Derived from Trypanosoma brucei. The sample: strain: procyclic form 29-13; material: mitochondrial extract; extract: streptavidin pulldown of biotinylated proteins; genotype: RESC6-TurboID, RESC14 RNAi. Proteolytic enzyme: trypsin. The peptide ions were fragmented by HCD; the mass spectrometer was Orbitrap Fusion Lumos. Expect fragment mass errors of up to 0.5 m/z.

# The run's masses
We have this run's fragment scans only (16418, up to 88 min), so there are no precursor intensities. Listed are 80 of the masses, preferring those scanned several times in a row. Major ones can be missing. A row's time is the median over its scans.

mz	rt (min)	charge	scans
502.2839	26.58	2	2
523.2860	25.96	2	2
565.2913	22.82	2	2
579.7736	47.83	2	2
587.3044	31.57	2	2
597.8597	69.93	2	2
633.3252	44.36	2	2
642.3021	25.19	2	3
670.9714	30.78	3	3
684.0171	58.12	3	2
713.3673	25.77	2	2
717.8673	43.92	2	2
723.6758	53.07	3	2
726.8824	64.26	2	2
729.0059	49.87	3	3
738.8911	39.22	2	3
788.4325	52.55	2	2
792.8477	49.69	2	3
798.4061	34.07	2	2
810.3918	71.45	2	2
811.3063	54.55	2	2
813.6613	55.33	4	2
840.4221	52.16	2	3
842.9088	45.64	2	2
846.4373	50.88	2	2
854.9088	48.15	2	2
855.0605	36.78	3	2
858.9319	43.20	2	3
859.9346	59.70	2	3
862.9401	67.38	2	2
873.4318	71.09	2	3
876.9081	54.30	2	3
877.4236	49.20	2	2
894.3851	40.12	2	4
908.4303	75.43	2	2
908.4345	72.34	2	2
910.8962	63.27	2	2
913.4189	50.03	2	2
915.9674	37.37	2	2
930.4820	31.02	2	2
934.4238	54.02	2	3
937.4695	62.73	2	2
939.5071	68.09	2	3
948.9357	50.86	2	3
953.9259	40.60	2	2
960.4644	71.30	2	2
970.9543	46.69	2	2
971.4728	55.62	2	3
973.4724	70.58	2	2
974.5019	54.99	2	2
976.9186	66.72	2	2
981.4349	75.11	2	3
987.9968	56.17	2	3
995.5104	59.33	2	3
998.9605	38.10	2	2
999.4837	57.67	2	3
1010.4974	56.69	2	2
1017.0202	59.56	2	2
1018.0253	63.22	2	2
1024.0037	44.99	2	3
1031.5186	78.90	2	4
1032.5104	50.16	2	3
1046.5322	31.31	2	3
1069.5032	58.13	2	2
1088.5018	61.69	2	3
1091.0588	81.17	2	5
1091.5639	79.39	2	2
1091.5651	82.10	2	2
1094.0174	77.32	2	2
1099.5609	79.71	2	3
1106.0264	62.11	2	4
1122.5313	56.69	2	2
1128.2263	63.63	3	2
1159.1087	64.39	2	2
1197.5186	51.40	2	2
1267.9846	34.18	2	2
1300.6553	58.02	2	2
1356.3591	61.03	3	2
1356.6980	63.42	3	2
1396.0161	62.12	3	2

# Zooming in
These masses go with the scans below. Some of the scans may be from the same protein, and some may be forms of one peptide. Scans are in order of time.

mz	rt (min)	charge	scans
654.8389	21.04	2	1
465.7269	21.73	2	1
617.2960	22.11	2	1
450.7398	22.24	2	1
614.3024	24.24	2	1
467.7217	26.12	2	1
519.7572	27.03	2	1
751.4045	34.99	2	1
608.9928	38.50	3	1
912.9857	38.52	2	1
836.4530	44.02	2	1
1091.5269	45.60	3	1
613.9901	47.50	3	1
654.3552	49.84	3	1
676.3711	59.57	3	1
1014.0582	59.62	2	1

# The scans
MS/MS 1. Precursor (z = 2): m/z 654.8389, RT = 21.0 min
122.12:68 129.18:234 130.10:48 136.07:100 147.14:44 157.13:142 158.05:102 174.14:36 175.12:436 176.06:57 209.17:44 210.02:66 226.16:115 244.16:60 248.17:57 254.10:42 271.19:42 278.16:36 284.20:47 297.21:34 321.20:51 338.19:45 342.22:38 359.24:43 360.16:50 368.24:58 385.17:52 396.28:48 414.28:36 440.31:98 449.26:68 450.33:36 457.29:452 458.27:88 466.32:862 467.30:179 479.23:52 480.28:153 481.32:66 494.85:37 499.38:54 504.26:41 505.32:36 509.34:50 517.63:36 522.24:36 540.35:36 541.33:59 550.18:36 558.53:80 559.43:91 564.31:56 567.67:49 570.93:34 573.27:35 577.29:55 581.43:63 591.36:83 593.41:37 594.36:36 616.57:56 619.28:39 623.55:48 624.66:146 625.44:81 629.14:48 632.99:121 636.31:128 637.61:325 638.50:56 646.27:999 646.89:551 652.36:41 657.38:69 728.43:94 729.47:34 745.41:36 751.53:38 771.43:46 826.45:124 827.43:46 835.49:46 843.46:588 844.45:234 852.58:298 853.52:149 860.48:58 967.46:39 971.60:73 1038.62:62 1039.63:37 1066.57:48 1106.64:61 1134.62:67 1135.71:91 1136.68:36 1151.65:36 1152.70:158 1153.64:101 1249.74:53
Proposed peptide: RNADTVADKYR - secure, 99%
Protein: Uncharacterized protein (30M24.380, Q586P5)
Matched peaks: 175.12 (y1); 338.19 (y2); 466.32 (y3); 581.43 (y4); 652.36 (y5); 751.53 (y6); 852.58 (y7); 967.46 (y8); 1038.62 (y9); 1152.70 (y10); 271.19 (b2); 342.22 (b3); 457.29 (b4); 657.38 (b6); 728.43 (b7); 843.46 (b8); 971.60 (b9); 157.13 (y1-H2O); 321.20 (y2-NH3); 449.26 (y3-NH3); 564.31 (y4-NH3); 835.49 (y7-NH3); 254.10 (b2-NH3); 440.31 (b4-NH3); 540.35 (b5-H2O); 541.33 (b5-NH3); 826.45 (b8-NH3); 129.18 (a1); 1106.64 (a10); 646.27 (prec-H2O++); 136.07 (Y immonium); 458.27 (b4 isotope); 467.30 (y3 isotope); 729.47 (b7 isotope); 827.43 (b8-NH3 isotope); 844.45 (b8 isotope); 853.52 (y7 isotope); 1039.63 (y9 isotope); 1153.64 (y10 isotope)

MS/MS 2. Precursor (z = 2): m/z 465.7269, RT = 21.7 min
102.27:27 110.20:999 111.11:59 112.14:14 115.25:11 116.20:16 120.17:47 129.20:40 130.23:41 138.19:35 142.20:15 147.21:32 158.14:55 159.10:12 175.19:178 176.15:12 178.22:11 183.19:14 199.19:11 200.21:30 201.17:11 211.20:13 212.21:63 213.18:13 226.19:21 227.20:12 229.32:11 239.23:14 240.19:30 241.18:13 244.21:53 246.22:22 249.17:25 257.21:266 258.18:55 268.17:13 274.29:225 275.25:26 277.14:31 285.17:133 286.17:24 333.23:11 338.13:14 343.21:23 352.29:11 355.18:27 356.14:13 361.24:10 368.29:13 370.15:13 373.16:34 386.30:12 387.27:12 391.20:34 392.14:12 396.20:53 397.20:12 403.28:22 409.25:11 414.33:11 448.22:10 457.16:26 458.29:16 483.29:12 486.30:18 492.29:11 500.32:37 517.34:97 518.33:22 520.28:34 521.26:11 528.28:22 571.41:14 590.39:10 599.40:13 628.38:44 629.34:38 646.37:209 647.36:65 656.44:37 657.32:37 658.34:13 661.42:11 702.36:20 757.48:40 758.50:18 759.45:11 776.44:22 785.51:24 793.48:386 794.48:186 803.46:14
Proposed peptide: HFENEVR - secure, 99%
Protein: Uncharacterized protein (30M24.380, Q586P5)
Matched peaks: 175.19 (y1); 274.29 (y2); 403.28 (y3); 517.34 (y4); 646.37 (y5); 793.48 (y6); 285.17 (b2); 528.28 (b4); 158.14 (y1-NH3); 628.38 (y5-H2O); 776.44 (y6-NH3); 396.20 (b3-H2O); 257.21 (a2); 120.17 (F immonium); 397.20 (b3-H2O isotope); 518.33 (y4 isotope); 647.36 (y5 isotope); 794.48 (y6 isotope)

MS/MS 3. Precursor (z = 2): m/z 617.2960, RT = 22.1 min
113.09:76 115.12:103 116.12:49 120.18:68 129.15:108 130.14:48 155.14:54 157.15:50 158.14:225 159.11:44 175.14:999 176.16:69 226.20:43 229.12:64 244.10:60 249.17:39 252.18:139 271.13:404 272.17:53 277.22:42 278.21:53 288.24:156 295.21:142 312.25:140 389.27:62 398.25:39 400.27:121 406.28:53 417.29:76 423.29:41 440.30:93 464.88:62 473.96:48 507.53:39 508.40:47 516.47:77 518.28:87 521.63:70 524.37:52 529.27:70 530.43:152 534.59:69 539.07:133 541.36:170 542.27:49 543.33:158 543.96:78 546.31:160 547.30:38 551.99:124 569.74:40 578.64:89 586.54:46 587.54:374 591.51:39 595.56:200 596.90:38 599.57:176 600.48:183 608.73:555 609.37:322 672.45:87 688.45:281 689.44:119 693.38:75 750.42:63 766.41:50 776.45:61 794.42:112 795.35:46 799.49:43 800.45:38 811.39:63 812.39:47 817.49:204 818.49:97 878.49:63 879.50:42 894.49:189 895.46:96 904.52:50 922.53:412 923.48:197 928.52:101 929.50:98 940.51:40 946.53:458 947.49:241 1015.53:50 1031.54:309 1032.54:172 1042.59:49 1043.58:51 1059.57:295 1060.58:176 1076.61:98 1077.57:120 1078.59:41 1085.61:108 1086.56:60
Proposed peptide: MREEFTQHR - secure, 99%
Protein: Uncharacterized protein (30M24.380, Q586P5)
Matched peaks: 175.14 (y1); 312.25 (y2); 440.30 (y3); 541.36 (y4); 688.45 (y5); 817.49 (y6); 946.53 (y7); 551.99 (y8++); 288.24 (b2); 417.29 (b3); 546.31 (b4); 693.38 (b5); 794.42 (b6); 922.53 (b7); 1059.57 (b8); 530.43 (b8++); 157.15 (y1-H2O); 158.14 (y1-NH3); 295.21 (y2-NH3); 423.29 (y3-NH3); 524.37 (y4-NH3); 799.49 (y6-H2O); 928.52 (y7-H2O); 1085.61 (y8-NH3); 400.27 (b3-NH3); 529.27 (b4-NH3); 776.45 (b6-H2O); 904.52 (b7-H2O); 1042.59 (b8-NH3); 389.27 (a3); 518.28 (a4); 766.41 (a6); 894.49 (a7); 1031.54 (a8); 271.13 (b2-NH3 or y4++); 608.73 (prec-H2O++); 120.18 (F immonium); 542.27 (y4 isotope); 547.30 (b4 isotope); 689.44 (y5 isotope); 795.35 (b6 isotope); 818.49 (y6 isotope); 923.48 (b7 isotope); 947.49 (y7 isotope); 1060.58 (b8 isotope); 1086.56 (y8-NH3 isotope)

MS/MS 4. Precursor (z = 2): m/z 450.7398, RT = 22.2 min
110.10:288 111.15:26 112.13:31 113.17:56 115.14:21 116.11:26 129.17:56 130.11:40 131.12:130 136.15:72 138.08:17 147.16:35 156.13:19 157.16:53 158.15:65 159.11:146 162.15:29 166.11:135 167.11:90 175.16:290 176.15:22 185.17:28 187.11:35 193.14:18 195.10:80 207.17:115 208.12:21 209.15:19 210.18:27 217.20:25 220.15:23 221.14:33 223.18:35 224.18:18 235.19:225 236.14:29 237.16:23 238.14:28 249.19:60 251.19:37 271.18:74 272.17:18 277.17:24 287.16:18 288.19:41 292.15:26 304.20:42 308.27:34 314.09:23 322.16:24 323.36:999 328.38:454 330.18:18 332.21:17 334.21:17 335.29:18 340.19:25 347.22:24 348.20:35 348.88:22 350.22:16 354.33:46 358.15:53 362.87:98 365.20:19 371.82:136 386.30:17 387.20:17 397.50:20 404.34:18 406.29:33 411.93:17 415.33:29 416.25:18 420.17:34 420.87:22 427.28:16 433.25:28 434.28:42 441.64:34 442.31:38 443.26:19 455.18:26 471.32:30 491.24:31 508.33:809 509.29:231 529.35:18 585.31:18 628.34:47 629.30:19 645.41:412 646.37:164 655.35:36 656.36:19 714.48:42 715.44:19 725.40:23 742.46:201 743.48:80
Proposed peptide: ASPHGYIR - secure, 99%
Protein: Uncharacterized protein (30M24.380, Q586P5)
Matched peaks: 175.16 (y1); 288.19 (y2); 508.33 (y4); 645.41 (y5); 323.36 (y5++); 742.46 (y6); 371.82 (y6++); 159.11 (b2); 157.16 (y1-H2O); 158.15 (y1-NH3); 271.18 (y2-NH3); 434.28 (y3-NH3); 628.34 (y5-NH3); 725.40 (y6-NH3); 238.14 (b3-H2O); 131.12 (a2); 110.10 (H immonium); 136.15 (Y immonium); 509.29 (y4 isotope); 629.30 (y5-NH3 isotope); 646.37 (y5 isotope); 743.48 (y6 isotope)

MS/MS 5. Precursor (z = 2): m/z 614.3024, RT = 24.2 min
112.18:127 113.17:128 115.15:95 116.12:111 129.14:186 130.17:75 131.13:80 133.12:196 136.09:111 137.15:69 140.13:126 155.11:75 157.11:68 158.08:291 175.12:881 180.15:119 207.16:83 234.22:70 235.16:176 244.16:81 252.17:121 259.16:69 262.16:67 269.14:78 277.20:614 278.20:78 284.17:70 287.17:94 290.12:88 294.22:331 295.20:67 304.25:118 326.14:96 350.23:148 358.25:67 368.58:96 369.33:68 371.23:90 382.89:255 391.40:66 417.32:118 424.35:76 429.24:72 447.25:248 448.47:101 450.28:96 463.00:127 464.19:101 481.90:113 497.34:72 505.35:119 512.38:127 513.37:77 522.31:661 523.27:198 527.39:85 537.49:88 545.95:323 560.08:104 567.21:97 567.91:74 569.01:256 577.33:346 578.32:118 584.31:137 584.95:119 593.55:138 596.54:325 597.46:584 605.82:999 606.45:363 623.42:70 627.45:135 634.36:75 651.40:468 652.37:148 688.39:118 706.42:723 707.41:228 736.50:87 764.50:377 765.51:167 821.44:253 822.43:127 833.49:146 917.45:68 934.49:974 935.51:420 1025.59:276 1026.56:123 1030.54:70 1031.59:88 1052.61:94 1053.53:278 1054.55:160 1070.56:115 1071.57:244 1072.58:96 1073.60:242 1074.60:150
Proposed peptide: HRLDEIC(+57.02)ER - secure, 99%
Protein: Uncharacterized protein (30M24.380, Q586P5)
Matched peaks: 175.12 (y1); 304.25 (y2); 577.33 (y4); 706.42 (y5); 821.44 (y6); 934.49 (y7); 545.95 (y8++); 294.22 (b2); 522.31 (b4); 651.40 (b5); 764.50 (b6); 1053.53 (b8); 157.11 (y1-H2O); 287.17 (y2-NH3); 447.25 (y3-NH3); 688.39 (y5-H2O); 917.45 (y7-NH3); 1073.60 (y8-NH3); 277.20 (b2-NH3); 505.35 (b4-NH3); 634.36 (b5-NH3); 623.42 (a5); 736.50 (a6); 523.27 (b4 isotope); 578.32 (y4 isotope); 652.37 (b5 isotope); 707.41 (y5 isotope); 765.51 (b6 isotope); 822.43 (y6 isotope); 935.51 (y7 isotope); 1054.55 (b8 isotope); 1074.60 (y8-NH3 isotope)

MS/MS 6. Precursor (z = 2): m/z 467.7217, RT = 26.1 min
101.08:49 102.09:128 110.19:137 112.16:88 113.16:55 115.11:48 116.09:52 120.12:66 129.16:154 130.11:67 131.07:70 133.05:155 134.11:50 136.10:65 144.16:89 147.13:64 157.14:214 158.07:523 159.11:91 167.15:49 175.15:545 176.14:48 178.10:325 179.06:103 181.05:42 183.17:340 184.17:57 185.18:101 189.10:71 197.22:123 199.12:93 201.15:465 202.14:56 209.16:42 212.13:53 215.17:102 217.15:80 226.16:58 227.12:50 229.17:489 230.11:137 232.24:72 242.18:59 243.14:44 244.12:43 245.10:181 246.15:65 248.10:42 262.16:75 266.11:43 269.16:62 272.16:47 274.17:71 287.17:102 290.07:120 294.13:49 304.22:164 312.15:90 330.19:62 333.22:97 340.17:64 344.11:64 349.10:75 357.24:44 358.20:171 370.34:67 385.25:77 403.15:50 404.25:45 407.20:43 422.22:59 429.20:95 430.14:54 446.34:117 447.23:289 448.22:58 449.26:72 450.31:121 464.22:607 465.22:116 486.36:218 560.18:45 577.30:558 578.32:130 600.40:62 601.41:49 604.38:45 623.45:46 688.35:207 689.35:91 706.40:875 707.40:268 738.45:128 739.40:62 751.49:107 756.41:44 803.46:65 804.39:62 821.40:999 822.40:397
Compared with scan 5, the neutral mass is about 293.16 Da lighter. The peaks in common include that scan's y1, y2, y4, y5 and y6. Moved by the same mass: that scan's b4 to 229.17 (b2 here), b5 to 358.20 (b3 here).
Proposed peptide: LDEIC(+57.02)ER - secure, 99%
Protein: Uncharacterized protein (30M24.380, Q586P5)
Matched peaks: 175.15 (y1); 304.22 (y2); 464.22 (y3); 577.30 (y4); 706.40 (y5); 821.40 (y6); 229.17 (b2); 358.20 (b3); 157.14 (y1-H2O); 287.17 (y2-NH3); 447.23 (y3-NH3); 688.35 (y5-H2O); 803.46 (y6-H2O); 340.17 (b3-H2O); 201.15 (a2); 330.19 (a3); 448.22 (y3-NH3 isotope); 465.22 (y3 isotope); 578.32 (y4 isotope); 707.40 (y5 isotope); 822.40 (y6 isotope)

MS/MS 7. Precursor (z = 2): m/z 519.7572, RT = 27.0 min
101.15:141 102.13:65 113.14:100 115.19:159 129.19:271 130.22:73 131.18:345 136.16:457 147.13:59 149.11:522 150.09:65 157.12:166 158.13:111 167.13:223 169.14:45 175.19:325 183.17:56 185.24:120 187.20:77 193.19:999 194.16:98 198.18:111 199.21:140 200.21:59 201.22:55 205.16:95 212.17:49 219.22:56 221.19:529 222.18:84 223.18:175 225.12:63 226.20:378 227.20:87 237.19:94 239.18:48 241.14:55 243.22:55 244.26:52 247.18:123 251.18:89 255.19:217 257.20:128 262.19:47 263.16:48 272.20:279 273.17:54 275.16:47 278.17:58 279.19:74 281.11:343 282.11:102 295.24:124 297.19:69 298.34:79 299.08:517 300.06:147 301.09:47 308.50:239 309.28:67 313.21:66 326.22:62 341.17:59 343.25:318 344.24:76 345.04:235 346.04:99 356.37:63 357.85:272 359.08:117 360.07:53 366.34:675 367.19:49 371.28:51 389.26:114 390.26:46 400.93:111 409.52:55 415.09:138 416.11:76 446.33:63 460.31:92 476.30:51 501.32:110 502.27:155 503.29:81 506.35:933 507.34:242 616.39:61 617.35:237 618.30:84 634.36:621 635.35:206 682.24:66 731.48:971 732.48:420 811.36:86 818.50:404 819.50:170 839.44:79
Proposed peptide: GYSPQYAPR - secure, 99%
Protein: Uncharacterized protein (30M24.380, Q586P5)
Matched peaks: 175.19 (y1); 272.20 (y2); 343.25 (y3); 506.35 (y4); 634.36 (y5); 731.48 (y6); 366.34 (y6++); 818.50 (y7); 221.19 (b2); 157.12 (y1-H2O); 255.19 (y2-NH3); 326.22 (y3-NH3); 616.39 (y5-H2O); 617.35 (y5-NH3); 193.19 (a2); 136.16 (Y immonium); 507.34 (y4 isotope); 618.30 (y5-NH3 isotope); 635.35 (y5 isotope); 732.48 (y6 isotope); 819.50 (y7 isotope)

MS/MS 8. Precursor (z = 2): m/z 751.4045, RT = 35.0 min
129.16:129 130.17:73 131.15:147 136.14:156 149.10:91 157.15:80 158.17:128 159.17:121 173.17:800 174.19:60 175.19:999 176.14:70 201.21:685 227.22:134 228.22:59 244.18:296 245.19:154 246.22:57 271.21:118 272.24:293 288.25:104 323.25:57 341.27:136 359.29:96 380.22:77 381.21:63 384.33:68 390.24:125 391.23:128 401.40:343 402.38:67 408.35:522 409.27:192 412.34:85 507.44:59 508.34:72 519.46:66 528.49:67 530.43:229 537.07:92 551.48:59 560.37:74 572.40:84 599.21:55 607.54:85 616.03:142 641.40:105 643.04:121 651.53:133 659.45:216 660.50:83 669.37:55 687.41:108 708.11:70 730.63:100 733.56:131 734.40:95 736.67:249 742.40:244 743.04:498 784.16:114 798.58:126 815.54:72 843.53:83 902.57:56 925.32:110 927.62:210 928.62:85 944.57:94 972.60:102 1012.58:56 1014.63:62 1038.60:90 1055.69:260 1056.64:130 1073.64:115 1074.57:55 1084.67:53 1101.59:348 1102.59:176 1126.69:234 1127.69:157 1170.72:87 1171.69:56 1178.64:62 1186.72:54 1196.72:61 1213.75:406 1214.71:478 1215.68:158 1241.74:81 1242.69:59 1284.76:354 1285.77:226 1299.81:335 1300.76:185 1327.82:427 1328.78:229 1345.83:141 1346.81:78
Proposed peptide: SLASAQEREELLR - secure, 99%
Protein: Uncharacterized protein (30M24.380, Q586P5)
Matched peaks: 175.19 (y1); 288.25 (y2); 401.40 (y3); 530.43 (y4); 659.45 (y5); 408.35 (y6++); 944.57 (y7); 537.07 (y8++); 572.40 (y9++); 616.03 (y10++); 651.53 (y11++); 708.11 (y12++); 201.21 (b2); 272.24 (b3); 359.29 (b4); 687.41 (b7); 843.53 (b8); 972.60 (b9); 1101.59 (b10); 1214.71 (b11); 1327.82 (b12); 157.15 (y1-H2O); 158.17 (y1-NH3); 271.21 (y2-NH3); 384.33 (y3-NH3); 641.40 (y5-H2O); 1126.69 (y9-NH3); 1284.76 (y11-NH3); 341.27 (b4-H2O); 412.34 (b5-H2O); 669.37 (b7-H2O); 1084.67 (b10-NH3); 1196.72 (b11-H2O); 173.17 (a2); 244.18 (a3); 1073.64 (a10); 1186.72 (a11); 742.40 (prec-H2O++); 660.50 (y5 isotope); 1102.59 (b10 isotope); 1127.69 (y9-NH3 isotope); 1215.68 (b11 isotope); 1285.77 (y11-NH3 isotope); 1328.78 (b12 isotope)

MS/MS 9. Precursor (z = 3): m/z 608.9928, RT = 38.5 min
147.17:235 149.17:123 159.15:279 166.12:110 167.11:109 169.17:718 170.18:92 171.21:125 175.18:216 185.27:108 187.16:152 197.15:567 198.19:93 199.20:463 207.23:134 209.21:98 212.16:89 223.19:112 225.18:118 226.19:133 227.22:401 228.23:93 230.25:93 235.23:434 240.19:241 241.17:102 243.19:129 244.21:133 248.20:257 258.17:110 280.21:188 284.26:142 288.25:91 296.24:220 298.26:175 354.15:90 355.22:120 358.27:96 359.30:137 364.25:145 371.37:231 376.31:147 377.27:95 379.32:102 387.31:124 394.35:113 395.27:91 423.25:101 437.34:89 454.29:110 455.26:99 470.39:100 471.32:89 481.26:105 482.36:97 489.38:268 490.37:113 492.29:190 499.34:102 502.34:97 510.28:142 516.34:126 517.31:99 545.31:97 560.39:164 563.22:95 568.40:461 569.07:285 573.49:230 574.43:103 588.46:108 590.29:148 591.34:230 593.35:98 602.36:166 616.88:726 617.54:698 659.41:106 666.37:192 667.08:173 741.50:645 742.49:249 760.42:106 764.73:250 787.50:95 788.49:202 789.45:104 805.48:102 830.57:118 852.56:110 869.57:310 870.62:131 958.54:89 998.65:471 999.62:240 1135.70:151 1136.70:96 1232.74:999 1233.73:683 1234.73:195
Proposed peptide: APEPVVPHEQPQEVLR - secure, 99%
Protein: Uncharacterized protein (30M24.380, Q586P5)
Matched peaks: 175.18 (y1); 288.25 (y2); 387.31 (y3); 516.34 (y4); 741.50 (y6); 869.57 (y7); 998.65 (y8); 1135.70 (y9); 568.40 (y9++); 1232.74 (y10); 616.88 (y10++); 666.37 (y11++); 764.73 (y13++); 169.17 (b2); 298.26 (b3); 593.35 (b6); 591.34 (b11++); 499.34 (y4-NH3); 852.56 (y7-NH3); 280.21 (b3-H2O); 742.49 (y6 isotope); 870.62 (y7 isotope); 999.62 (y8 isotope); 1136.70 (y9 isotope); 1233.73 (y10 isotope)

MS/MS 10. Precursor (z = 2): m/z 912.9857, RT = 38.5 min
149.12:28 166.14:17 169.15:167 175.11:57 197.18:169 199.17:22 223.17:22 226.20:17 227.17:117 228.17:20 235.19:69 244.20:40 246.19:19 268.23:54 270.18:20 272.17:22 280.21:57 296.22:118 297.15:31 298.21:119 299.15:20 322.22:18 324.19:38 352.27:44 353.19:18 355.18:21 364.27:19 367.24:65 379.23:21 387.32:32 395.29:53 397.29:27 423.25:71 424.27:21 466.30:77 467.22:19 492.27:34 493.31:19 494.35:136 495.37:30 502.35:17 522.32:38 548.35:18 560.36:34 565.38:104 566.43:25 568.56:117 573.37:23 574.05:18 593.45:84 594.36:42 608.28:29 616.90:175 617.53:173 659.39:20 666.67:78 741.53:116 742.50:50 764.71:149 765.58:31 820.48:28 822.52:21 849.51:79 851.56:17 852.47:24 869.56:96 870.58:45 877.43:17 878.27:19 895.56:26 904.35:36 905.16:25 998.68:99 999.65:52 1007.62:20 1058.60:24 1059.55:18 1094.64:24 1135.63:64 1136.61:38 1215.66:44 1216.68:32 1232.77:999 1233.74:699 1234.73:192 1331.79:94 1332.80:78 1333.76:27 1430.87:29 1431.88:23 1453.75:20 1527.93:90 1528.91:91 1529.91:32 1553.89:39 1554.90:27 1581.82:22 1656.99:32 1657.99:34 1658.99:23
Same neutral mass as scan 9, at another charge and at about the same time. The peaks in common include that scan's y6, y7, y8, y9, y9++, y10, y10++ and y13++.
Proposed peptide: APEPVVPHEQPQEVLR - secure, 99%
Protein: Uncharacterized protein (30M24.380, Q586P5)
Matched peaks: 175.11 (y1); 387.32 (y3); 741.53 (y6); 869.56 (y7); 998.68 (y8); 1135.63 (y9); 568.56 (y9++); 1232.77 (y10); 616.90 (y10++); 1331.79 (y11); 1430.87 (y12); 1527.93 (y13); 764.71 (y13++); 1656.99 (y14); 169.15 (b2); 298.21 (b3); 395.29 (b4); 494.35 (b5); 593.45 (b6); 851.56 (y7-H2O); 852.47 (y7-NH3); 1215.66 (y10-NH3); 280.21 (b3-H2O); 367.24 (a4); 466.30 (a5); 565.38 (a6); 495.37 (b5 isotope); 594.36 (b6 isotope); 742.50 (y6 isotope); 870.58 (y7 isotope); 999.65 (y8 isotope); 1136.61 (y9 isotope); 1216.68 (y10-NH3 isotope); 1233.74 (y10 isotope); 1332.80 (y11 isotope); 1431.88 (y12 isotope); 1528.91 (y13 isotope); 1657.99 (y14 isotope)

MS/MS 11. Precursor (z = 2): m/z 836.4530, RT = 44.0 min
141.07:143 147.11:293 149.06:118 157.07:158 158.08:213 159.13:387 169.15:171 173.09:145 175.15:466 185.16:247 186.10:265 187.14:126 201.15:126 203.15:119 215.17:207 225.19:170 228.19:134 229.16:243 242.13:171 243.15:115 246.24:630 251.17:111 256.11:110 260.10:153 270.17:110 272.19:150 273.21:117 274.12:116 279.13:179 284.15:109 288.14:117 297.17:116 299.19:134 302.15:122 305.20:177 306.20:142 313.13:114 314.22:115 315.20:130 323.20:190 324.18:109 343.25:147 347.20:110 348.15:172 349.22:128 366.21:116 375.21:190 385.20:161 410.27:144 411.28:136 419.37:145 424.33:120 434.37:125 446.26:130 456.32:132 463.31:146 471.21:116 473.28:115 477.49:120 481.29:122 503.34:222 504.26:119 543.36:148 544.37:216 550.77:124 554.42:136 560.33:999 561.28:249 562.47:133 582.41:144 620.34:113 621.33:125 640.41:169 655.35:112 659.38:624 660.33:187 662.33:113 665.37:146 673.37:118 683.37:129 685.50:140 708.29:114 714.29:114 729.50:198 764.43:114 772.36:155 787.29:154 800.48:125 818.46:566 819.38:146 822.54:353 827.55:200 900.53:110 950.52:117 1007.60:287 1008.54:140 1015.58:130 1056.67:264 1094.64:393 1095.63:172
Proposed peptide: VDSEGKGVDQIANIVK - secure, 99%
Protein: Bifunctional dihydrofolate reductase-thymidylate synthase (Q27783)
Matched peaks: 147.11 (y1); 246.24 (y2); 473.28 (y4); 544.37 (y5); 900.53 (y8); 1056.67 (y10); 215.17 (b2); 302.15 (b3); 673.37 (b7); 772.36 (b8); 1015.58 (b10); 228.19 (y2-H2O); 229.16 (y2-NH3); 456.32 (y4-NH3); 640.41 (y6-NH3); 284.15 (b3-H2O); 655.35 (b7-H2O); 827.55 (prec-H2O++)

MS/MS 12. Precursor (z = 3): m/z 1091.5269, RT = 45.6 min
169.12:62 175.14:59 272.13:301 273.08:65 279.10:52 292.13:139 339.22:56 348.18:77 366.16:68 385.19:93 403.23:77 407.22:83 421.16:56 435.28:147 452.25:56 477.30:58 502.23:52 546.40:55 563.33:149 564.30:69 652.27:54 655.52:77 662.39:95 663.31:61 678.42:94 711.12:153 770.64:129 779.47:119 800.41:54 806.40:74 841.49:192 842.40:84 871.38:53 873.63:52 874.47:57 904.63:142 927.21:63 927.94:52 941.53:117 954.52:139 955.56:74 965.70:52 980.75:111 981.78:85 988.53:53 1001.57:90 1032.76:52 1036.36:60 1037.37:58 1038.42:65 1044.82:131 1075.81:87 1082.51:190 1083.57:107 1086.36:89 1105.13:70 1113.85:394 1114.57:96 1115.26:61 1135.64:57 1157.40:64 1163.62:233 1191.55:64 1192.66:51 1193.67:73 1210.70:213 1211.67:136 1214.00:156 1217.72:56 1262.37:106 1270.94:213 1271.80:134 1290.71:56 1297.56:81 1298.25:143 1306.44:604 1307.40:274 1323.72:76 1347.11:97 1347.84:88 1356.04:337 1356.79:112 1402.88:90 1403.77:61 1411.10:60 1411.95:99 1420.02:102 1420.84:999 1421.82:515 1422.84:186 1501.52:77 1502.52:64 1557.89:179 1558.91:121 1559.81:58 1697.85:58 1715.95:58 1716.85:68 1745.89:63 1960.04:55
Proposed peptide: AAEYQVANTVHESESVHPIQQLYNSGGTSR - secure, 99%
Protein: Uncharacterized protein (30M24.380, Q586P5)
Matched peaks: 175.14 (y1); 477.30 (y5); 678.42 (y7); 841.49 (y8); 954.52 (y9); 1082.51 (y10); 1210.70 (y11); 1323.72 (y12); 1420.84 (y13); 711.12 (y13++); 1557.89 (y14); 779.47 (y14++); 1960.04 (y18); 980.75 (y18++); 1113.85 (y20++); 1214.00 (y22++); 1270.94 (y23++); 1306.44 (y24++); 1356.04 (y25++); 1420.02 (y26++); 1501.52 (y27++); 1001.57 (y27+++); 272.13 (b3); 435.28 (b4); 563.33 (b5); 662.39 (b6); 1715.95 (b16); 1298.25 (b23++); 403.23 (y4-NH3); 1193.67 (y11-NH3); 1402.88 (y13-H2O); 1697.85 (b16-H2O); 407.22 (a4); 842.40 (y8 isotope); 955.56 (y9 isotope); 1083.57 (y10 isotope); 1211.67 (y11 isotope); 1421.82 (y13 isotope); 1558.91 (y14 isotope); 1716.85 (b16 isotope)

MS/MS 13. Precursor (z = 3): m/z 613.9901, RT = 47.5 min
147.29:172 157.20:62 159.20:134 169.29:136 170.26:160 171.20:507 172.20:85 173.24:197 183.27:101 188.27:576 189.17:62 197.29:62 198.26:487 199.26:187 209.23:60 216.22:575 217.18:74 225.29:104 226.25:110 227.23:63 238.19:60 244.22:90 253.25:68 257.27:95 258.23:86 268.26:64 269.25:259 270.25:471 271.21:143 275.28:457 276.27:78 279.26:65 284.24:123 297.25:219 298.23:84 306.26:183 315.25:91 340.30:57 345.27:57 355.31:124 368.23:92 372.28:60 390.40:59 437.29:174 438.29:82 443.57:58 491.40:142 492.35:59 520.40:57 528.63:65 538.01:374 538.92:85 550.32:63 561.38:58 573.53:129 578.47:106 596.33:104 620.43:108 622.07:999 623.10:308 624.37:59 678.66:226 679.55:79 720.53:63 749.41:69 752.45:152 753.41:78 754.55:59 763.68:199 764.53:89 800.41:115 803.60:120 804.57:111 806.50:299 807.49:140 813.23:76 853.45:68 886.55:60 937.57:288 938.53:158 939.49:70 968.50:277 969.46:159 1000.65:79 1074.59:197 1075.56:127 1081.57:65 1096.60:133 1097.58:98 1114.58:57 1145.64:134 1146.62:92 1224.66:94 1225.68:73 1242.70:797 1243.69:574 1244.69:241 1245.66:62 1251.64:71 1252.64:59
Proposed peptide: NTVGLLPAHMWETDKK - secure, 99%
Protein: Uncharacterized protein (30M24.380, Q586P5)
Matched peaks: 147.29 (y1); 275.28 (y2); 390.40 (y3); 491.40 (y4); 620.43 (y5); 806.50 (y6); 937.57 (y7); 1074.59 (y8); 538.01 (y8++); 1145.64 (y9); 573.53 (y9++); 1242.70 (y10); 622.07 (y10++); 678.66 (y11++); 763.68 (y13++); 813.23 (y14++); 216.22 (b2); 315.25 (b3); 257.27 (y2-H2O); 1224.66 (y10-H2O); 198.26 (b2-H2O); 297.25 (b3-H2O); 886.55 (b9-NH3); 188.27 (a2); 159.20 (W immonium); 492.35 (y4 isotope); 807.49 (y6 isotope); 938.53 (y7 isotope); 1075.56 (y8 isotope); 1146.62 (y9 isotope); 1243.69 (y10 isotope)

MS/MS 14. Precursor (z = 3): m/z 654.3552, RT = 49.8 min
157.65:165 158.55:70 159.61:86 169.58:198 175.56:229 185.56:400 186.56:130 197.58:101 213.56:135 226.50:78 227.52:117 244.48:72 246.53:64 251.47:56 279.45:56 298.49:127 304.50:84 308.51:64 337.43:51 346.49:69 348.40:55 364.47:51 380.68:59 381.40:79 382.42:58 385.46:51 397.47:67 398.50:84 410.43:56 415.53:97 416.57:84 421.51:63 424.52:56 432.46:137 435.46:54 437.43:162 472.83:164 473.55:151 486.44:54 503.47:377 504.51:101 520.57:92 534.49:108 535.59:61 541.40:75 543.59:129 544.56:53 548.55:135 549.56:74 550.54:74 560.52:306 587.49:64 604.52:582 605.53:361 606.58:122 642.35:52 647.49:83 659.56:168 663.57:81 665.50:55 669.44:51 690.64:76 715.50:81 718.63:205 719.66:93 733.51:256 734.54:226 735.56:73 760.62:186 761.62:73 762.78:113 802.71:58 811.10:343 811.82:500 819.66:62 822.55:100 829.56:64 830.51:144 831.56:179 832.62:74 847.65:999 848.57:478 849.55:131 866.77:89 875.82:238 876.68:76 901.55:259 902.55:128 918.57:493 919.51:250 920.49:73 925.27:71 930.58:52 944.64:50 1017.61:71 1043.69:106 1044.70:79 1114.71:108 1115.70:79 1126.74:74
Proposed peptide: LALLHGLEPVANETAQER - secure, 99%
Protein: Uncharacterized protein (30M24.380, Q586P5)
Matched peaks: 432.46 (y3); 503.47 (y4); 604.52 (y5); 733.51 (y6); 918.57 (y8); 1017.61 (y9); 1114.71 (y10); 298.49 (b3); 548.55 (b5); 718.63 (b7); 944.64 (b9); 472.83 (b9++); 1043.69 (b10); 486.44 (y4-NH3); 715.50 (y6-H2O); 830.51 (y7-NH3); 901.55 (y8-NH3); 520.57 (a5); 690.64 (a7); 819.66 (a8); 847.65 (b8 or y7); 504.51 (y4 isotope); 719.66 (b7 isotope); 902.55 (y8-NH3 isotope); 919.51 (y8 isotope); 1044.70 (b10 isotope); 1115.70 (y10 isotope)

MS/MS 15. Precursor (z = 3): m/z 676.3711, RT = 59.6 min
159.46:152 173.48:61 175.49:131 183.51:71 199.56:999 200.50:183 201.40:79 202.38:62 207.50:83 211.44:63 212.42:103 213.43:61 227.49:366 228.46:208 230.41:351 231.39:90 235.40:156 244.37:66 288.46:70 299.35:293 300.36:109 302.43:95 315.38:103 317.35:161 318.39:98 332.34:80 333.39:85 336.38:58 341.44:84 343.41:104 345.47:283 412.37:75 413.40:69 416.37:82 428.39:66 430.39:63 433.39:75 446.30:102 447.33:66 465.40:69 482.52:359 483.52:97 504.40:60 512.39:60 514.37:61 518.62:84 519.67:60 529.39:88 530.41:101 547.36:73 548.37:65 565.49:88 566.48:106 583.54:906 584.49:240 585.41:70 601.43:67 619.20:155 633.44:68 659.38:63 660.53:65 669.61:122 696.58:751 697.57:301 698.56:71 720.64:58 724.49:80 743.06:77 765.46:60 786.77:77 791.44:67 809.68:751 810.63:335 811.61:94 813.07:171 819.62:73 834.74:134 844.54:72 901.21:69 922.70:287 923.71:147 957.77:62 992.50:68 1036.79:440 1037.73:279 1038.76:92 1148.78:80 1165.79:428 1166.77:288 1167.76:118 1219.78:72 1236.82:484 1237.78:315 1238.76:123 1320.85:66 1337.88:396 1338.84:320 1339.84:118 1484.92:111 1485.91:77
Proposed peptide: ILNDSFTAENLLITHGLR - secure, 99%
Protein: Uncharacterized protein (30M24.380, Q586P5)
Matched peaks: 288.46 (y2); 345.47 (y3); 482.52 (y4); 696.58 (y6); 809.68 (y7); 922.70 (y8); 1036.79 (y9); 1165.79 (y10); 1236.82 (y11); 619.20 (y11++); 1337.88 (y12); 669.61 (y12++); 1484.92 (y13); 743.06 (y13++); 786.77 (y14++); 901.21 (y16++); 957.77 (y17++); 227.49 (b2); 341.44 (b3); 465.40 (y4-NH3); 565.49 (y5-H2O); 566.48 (y5-NH3); 1148.78 (y10-NH3); 1219.78 (y11-NH3); 1320.85 (y12-NH3); 660.53 (y12-H2O++); 844.54 (b8-H2O); 428.39 (a4); 583.54 (y5 or y10++); 483.52 (y4 isotope); 697.57 (y6 isotope); 810.63 (y7 isotope); 923.71 (y8 isotope); 1037.73 (y9 isotope); 1166.77 (y10 isotope); 1237.78 (y11 isotope); 1338.84 (y12 isotope); 1485.91 (y13 isotope)

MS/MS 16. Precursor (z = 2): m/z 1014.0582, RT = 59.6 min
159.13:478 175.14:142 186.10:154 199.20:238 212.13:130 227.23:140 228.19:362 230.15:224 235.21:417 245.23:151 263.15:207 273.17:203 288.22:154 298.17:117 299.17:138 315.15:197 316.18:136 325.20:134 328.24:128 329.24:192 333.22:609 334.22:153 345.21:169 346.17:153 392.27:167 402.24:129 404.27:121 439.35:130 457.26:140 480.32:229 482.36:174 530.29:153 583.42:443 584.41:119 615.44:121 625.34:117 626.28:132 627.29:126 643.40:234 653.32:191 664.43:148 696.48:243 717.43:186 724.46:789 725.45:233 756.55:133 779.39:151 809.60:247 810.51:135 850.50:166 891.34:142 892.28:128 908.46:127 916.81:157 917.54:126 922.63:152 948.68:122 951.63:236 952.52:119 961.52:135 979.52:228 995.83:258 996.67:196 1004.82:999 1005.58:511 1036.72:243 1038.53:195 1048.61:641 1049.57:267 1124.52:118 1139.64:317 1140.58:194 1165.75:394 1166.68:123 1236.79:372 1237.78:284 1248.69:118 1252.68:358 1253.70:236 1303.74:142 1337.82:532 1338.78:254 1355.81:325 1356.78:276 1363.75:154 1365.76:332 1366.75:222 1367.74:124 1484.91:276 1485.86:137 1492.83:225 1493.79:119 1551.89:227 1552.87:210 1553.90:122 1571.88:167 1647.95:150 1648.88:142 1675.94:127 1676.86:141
Same neutral mass as scan 15, in a different charge state and at about the same time. Recurring here: scan 15's y6, y7, y8, y9, y10, y11, y12 and y13.
Proposed peptide: ILNDSFTAENLLITHGLR - secure, 99%
Protein: Uncharacterized protein (30M24.380, Q586P5)
Matched peaks: 175.14 (y1); 288.22 (y2); 345.21 (y3); 482.36 (y4); 583.42 (y5); 696.48 (y6); 809.60 (y7); 922.63 (y8); 1036.72 (y9); 1165.75 (y10); 1236.79 (y11); 1337.82 (y12); 1484.91 (y13); 1571.88 (y14); 227.23 (b2); 328.24 (y3-NH3); 439.35 (b4-NH3); 199.20 (a2); 1303.74 (a12); 1004.82 (prec-H2O++); 584.41 (y5 isotope); 810.51 (y7 isotope); 1166.68 (y10 isotope); 1237.78 (y11 isotope); 1338.78 (y12 isotope); 1485.86 (y13 isotope)

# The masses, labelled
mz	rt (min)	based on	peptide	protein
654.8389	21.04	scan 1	RNADTVADKYR	30M24.380
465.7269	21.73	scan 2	HFENEVR	30M24.380
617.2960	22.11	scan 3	MREEFTQHR	30M24.380
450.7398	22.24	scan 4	ASPHGYIR	30M24.380
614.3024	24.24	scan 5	HRLDEIC(+57.02)ER	30M24.380
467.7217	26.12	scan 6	LDEIC(+57.02)ER	30M24.380
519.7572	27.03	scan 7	GYSPQYAPR	30M24.380
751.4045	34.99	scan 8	SLASAQEREELLR	30M24.380
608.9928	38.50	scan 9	APEPVVPHEQPQEVLR	30M24.380
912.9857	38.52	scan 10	APEPVVPHEQPQEVLR	30M24.380
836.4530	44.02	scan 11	VDSEGKGVDQIANIVK	Bifunctional dihydrofolate reductase-thymidylate synthase (Q27783)
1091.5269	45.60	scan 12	AAEYQVANTVHESESVHPIQQLYNSGGTSR	30M24.380
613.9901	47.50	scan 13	NTVGLLPAHMWETDKK	30M24.380
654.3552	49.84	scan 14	LALLHGLEPVANETAQER	30M24.380
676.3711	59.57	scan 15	ILNDSFTAENLLITHGLR	30M24.380
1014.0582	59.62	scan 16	ILNDSFTAENLLITHGLR	30M24.380

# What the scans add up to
- Scans 1, 2, 3, 4, 5, 6, 7, 8, 9, 10, 12, 13, 14, 15 and 16: 13 peptides of Uncharacterized protein (30M24.380, Q586P5). These scans cover residues 102-110, 146-154, 159-171, 174-203, 245-262, 547-564, 569-577, 675-690, 990-1000, 1083-1097 and 1140-1155 of its 1181 residues.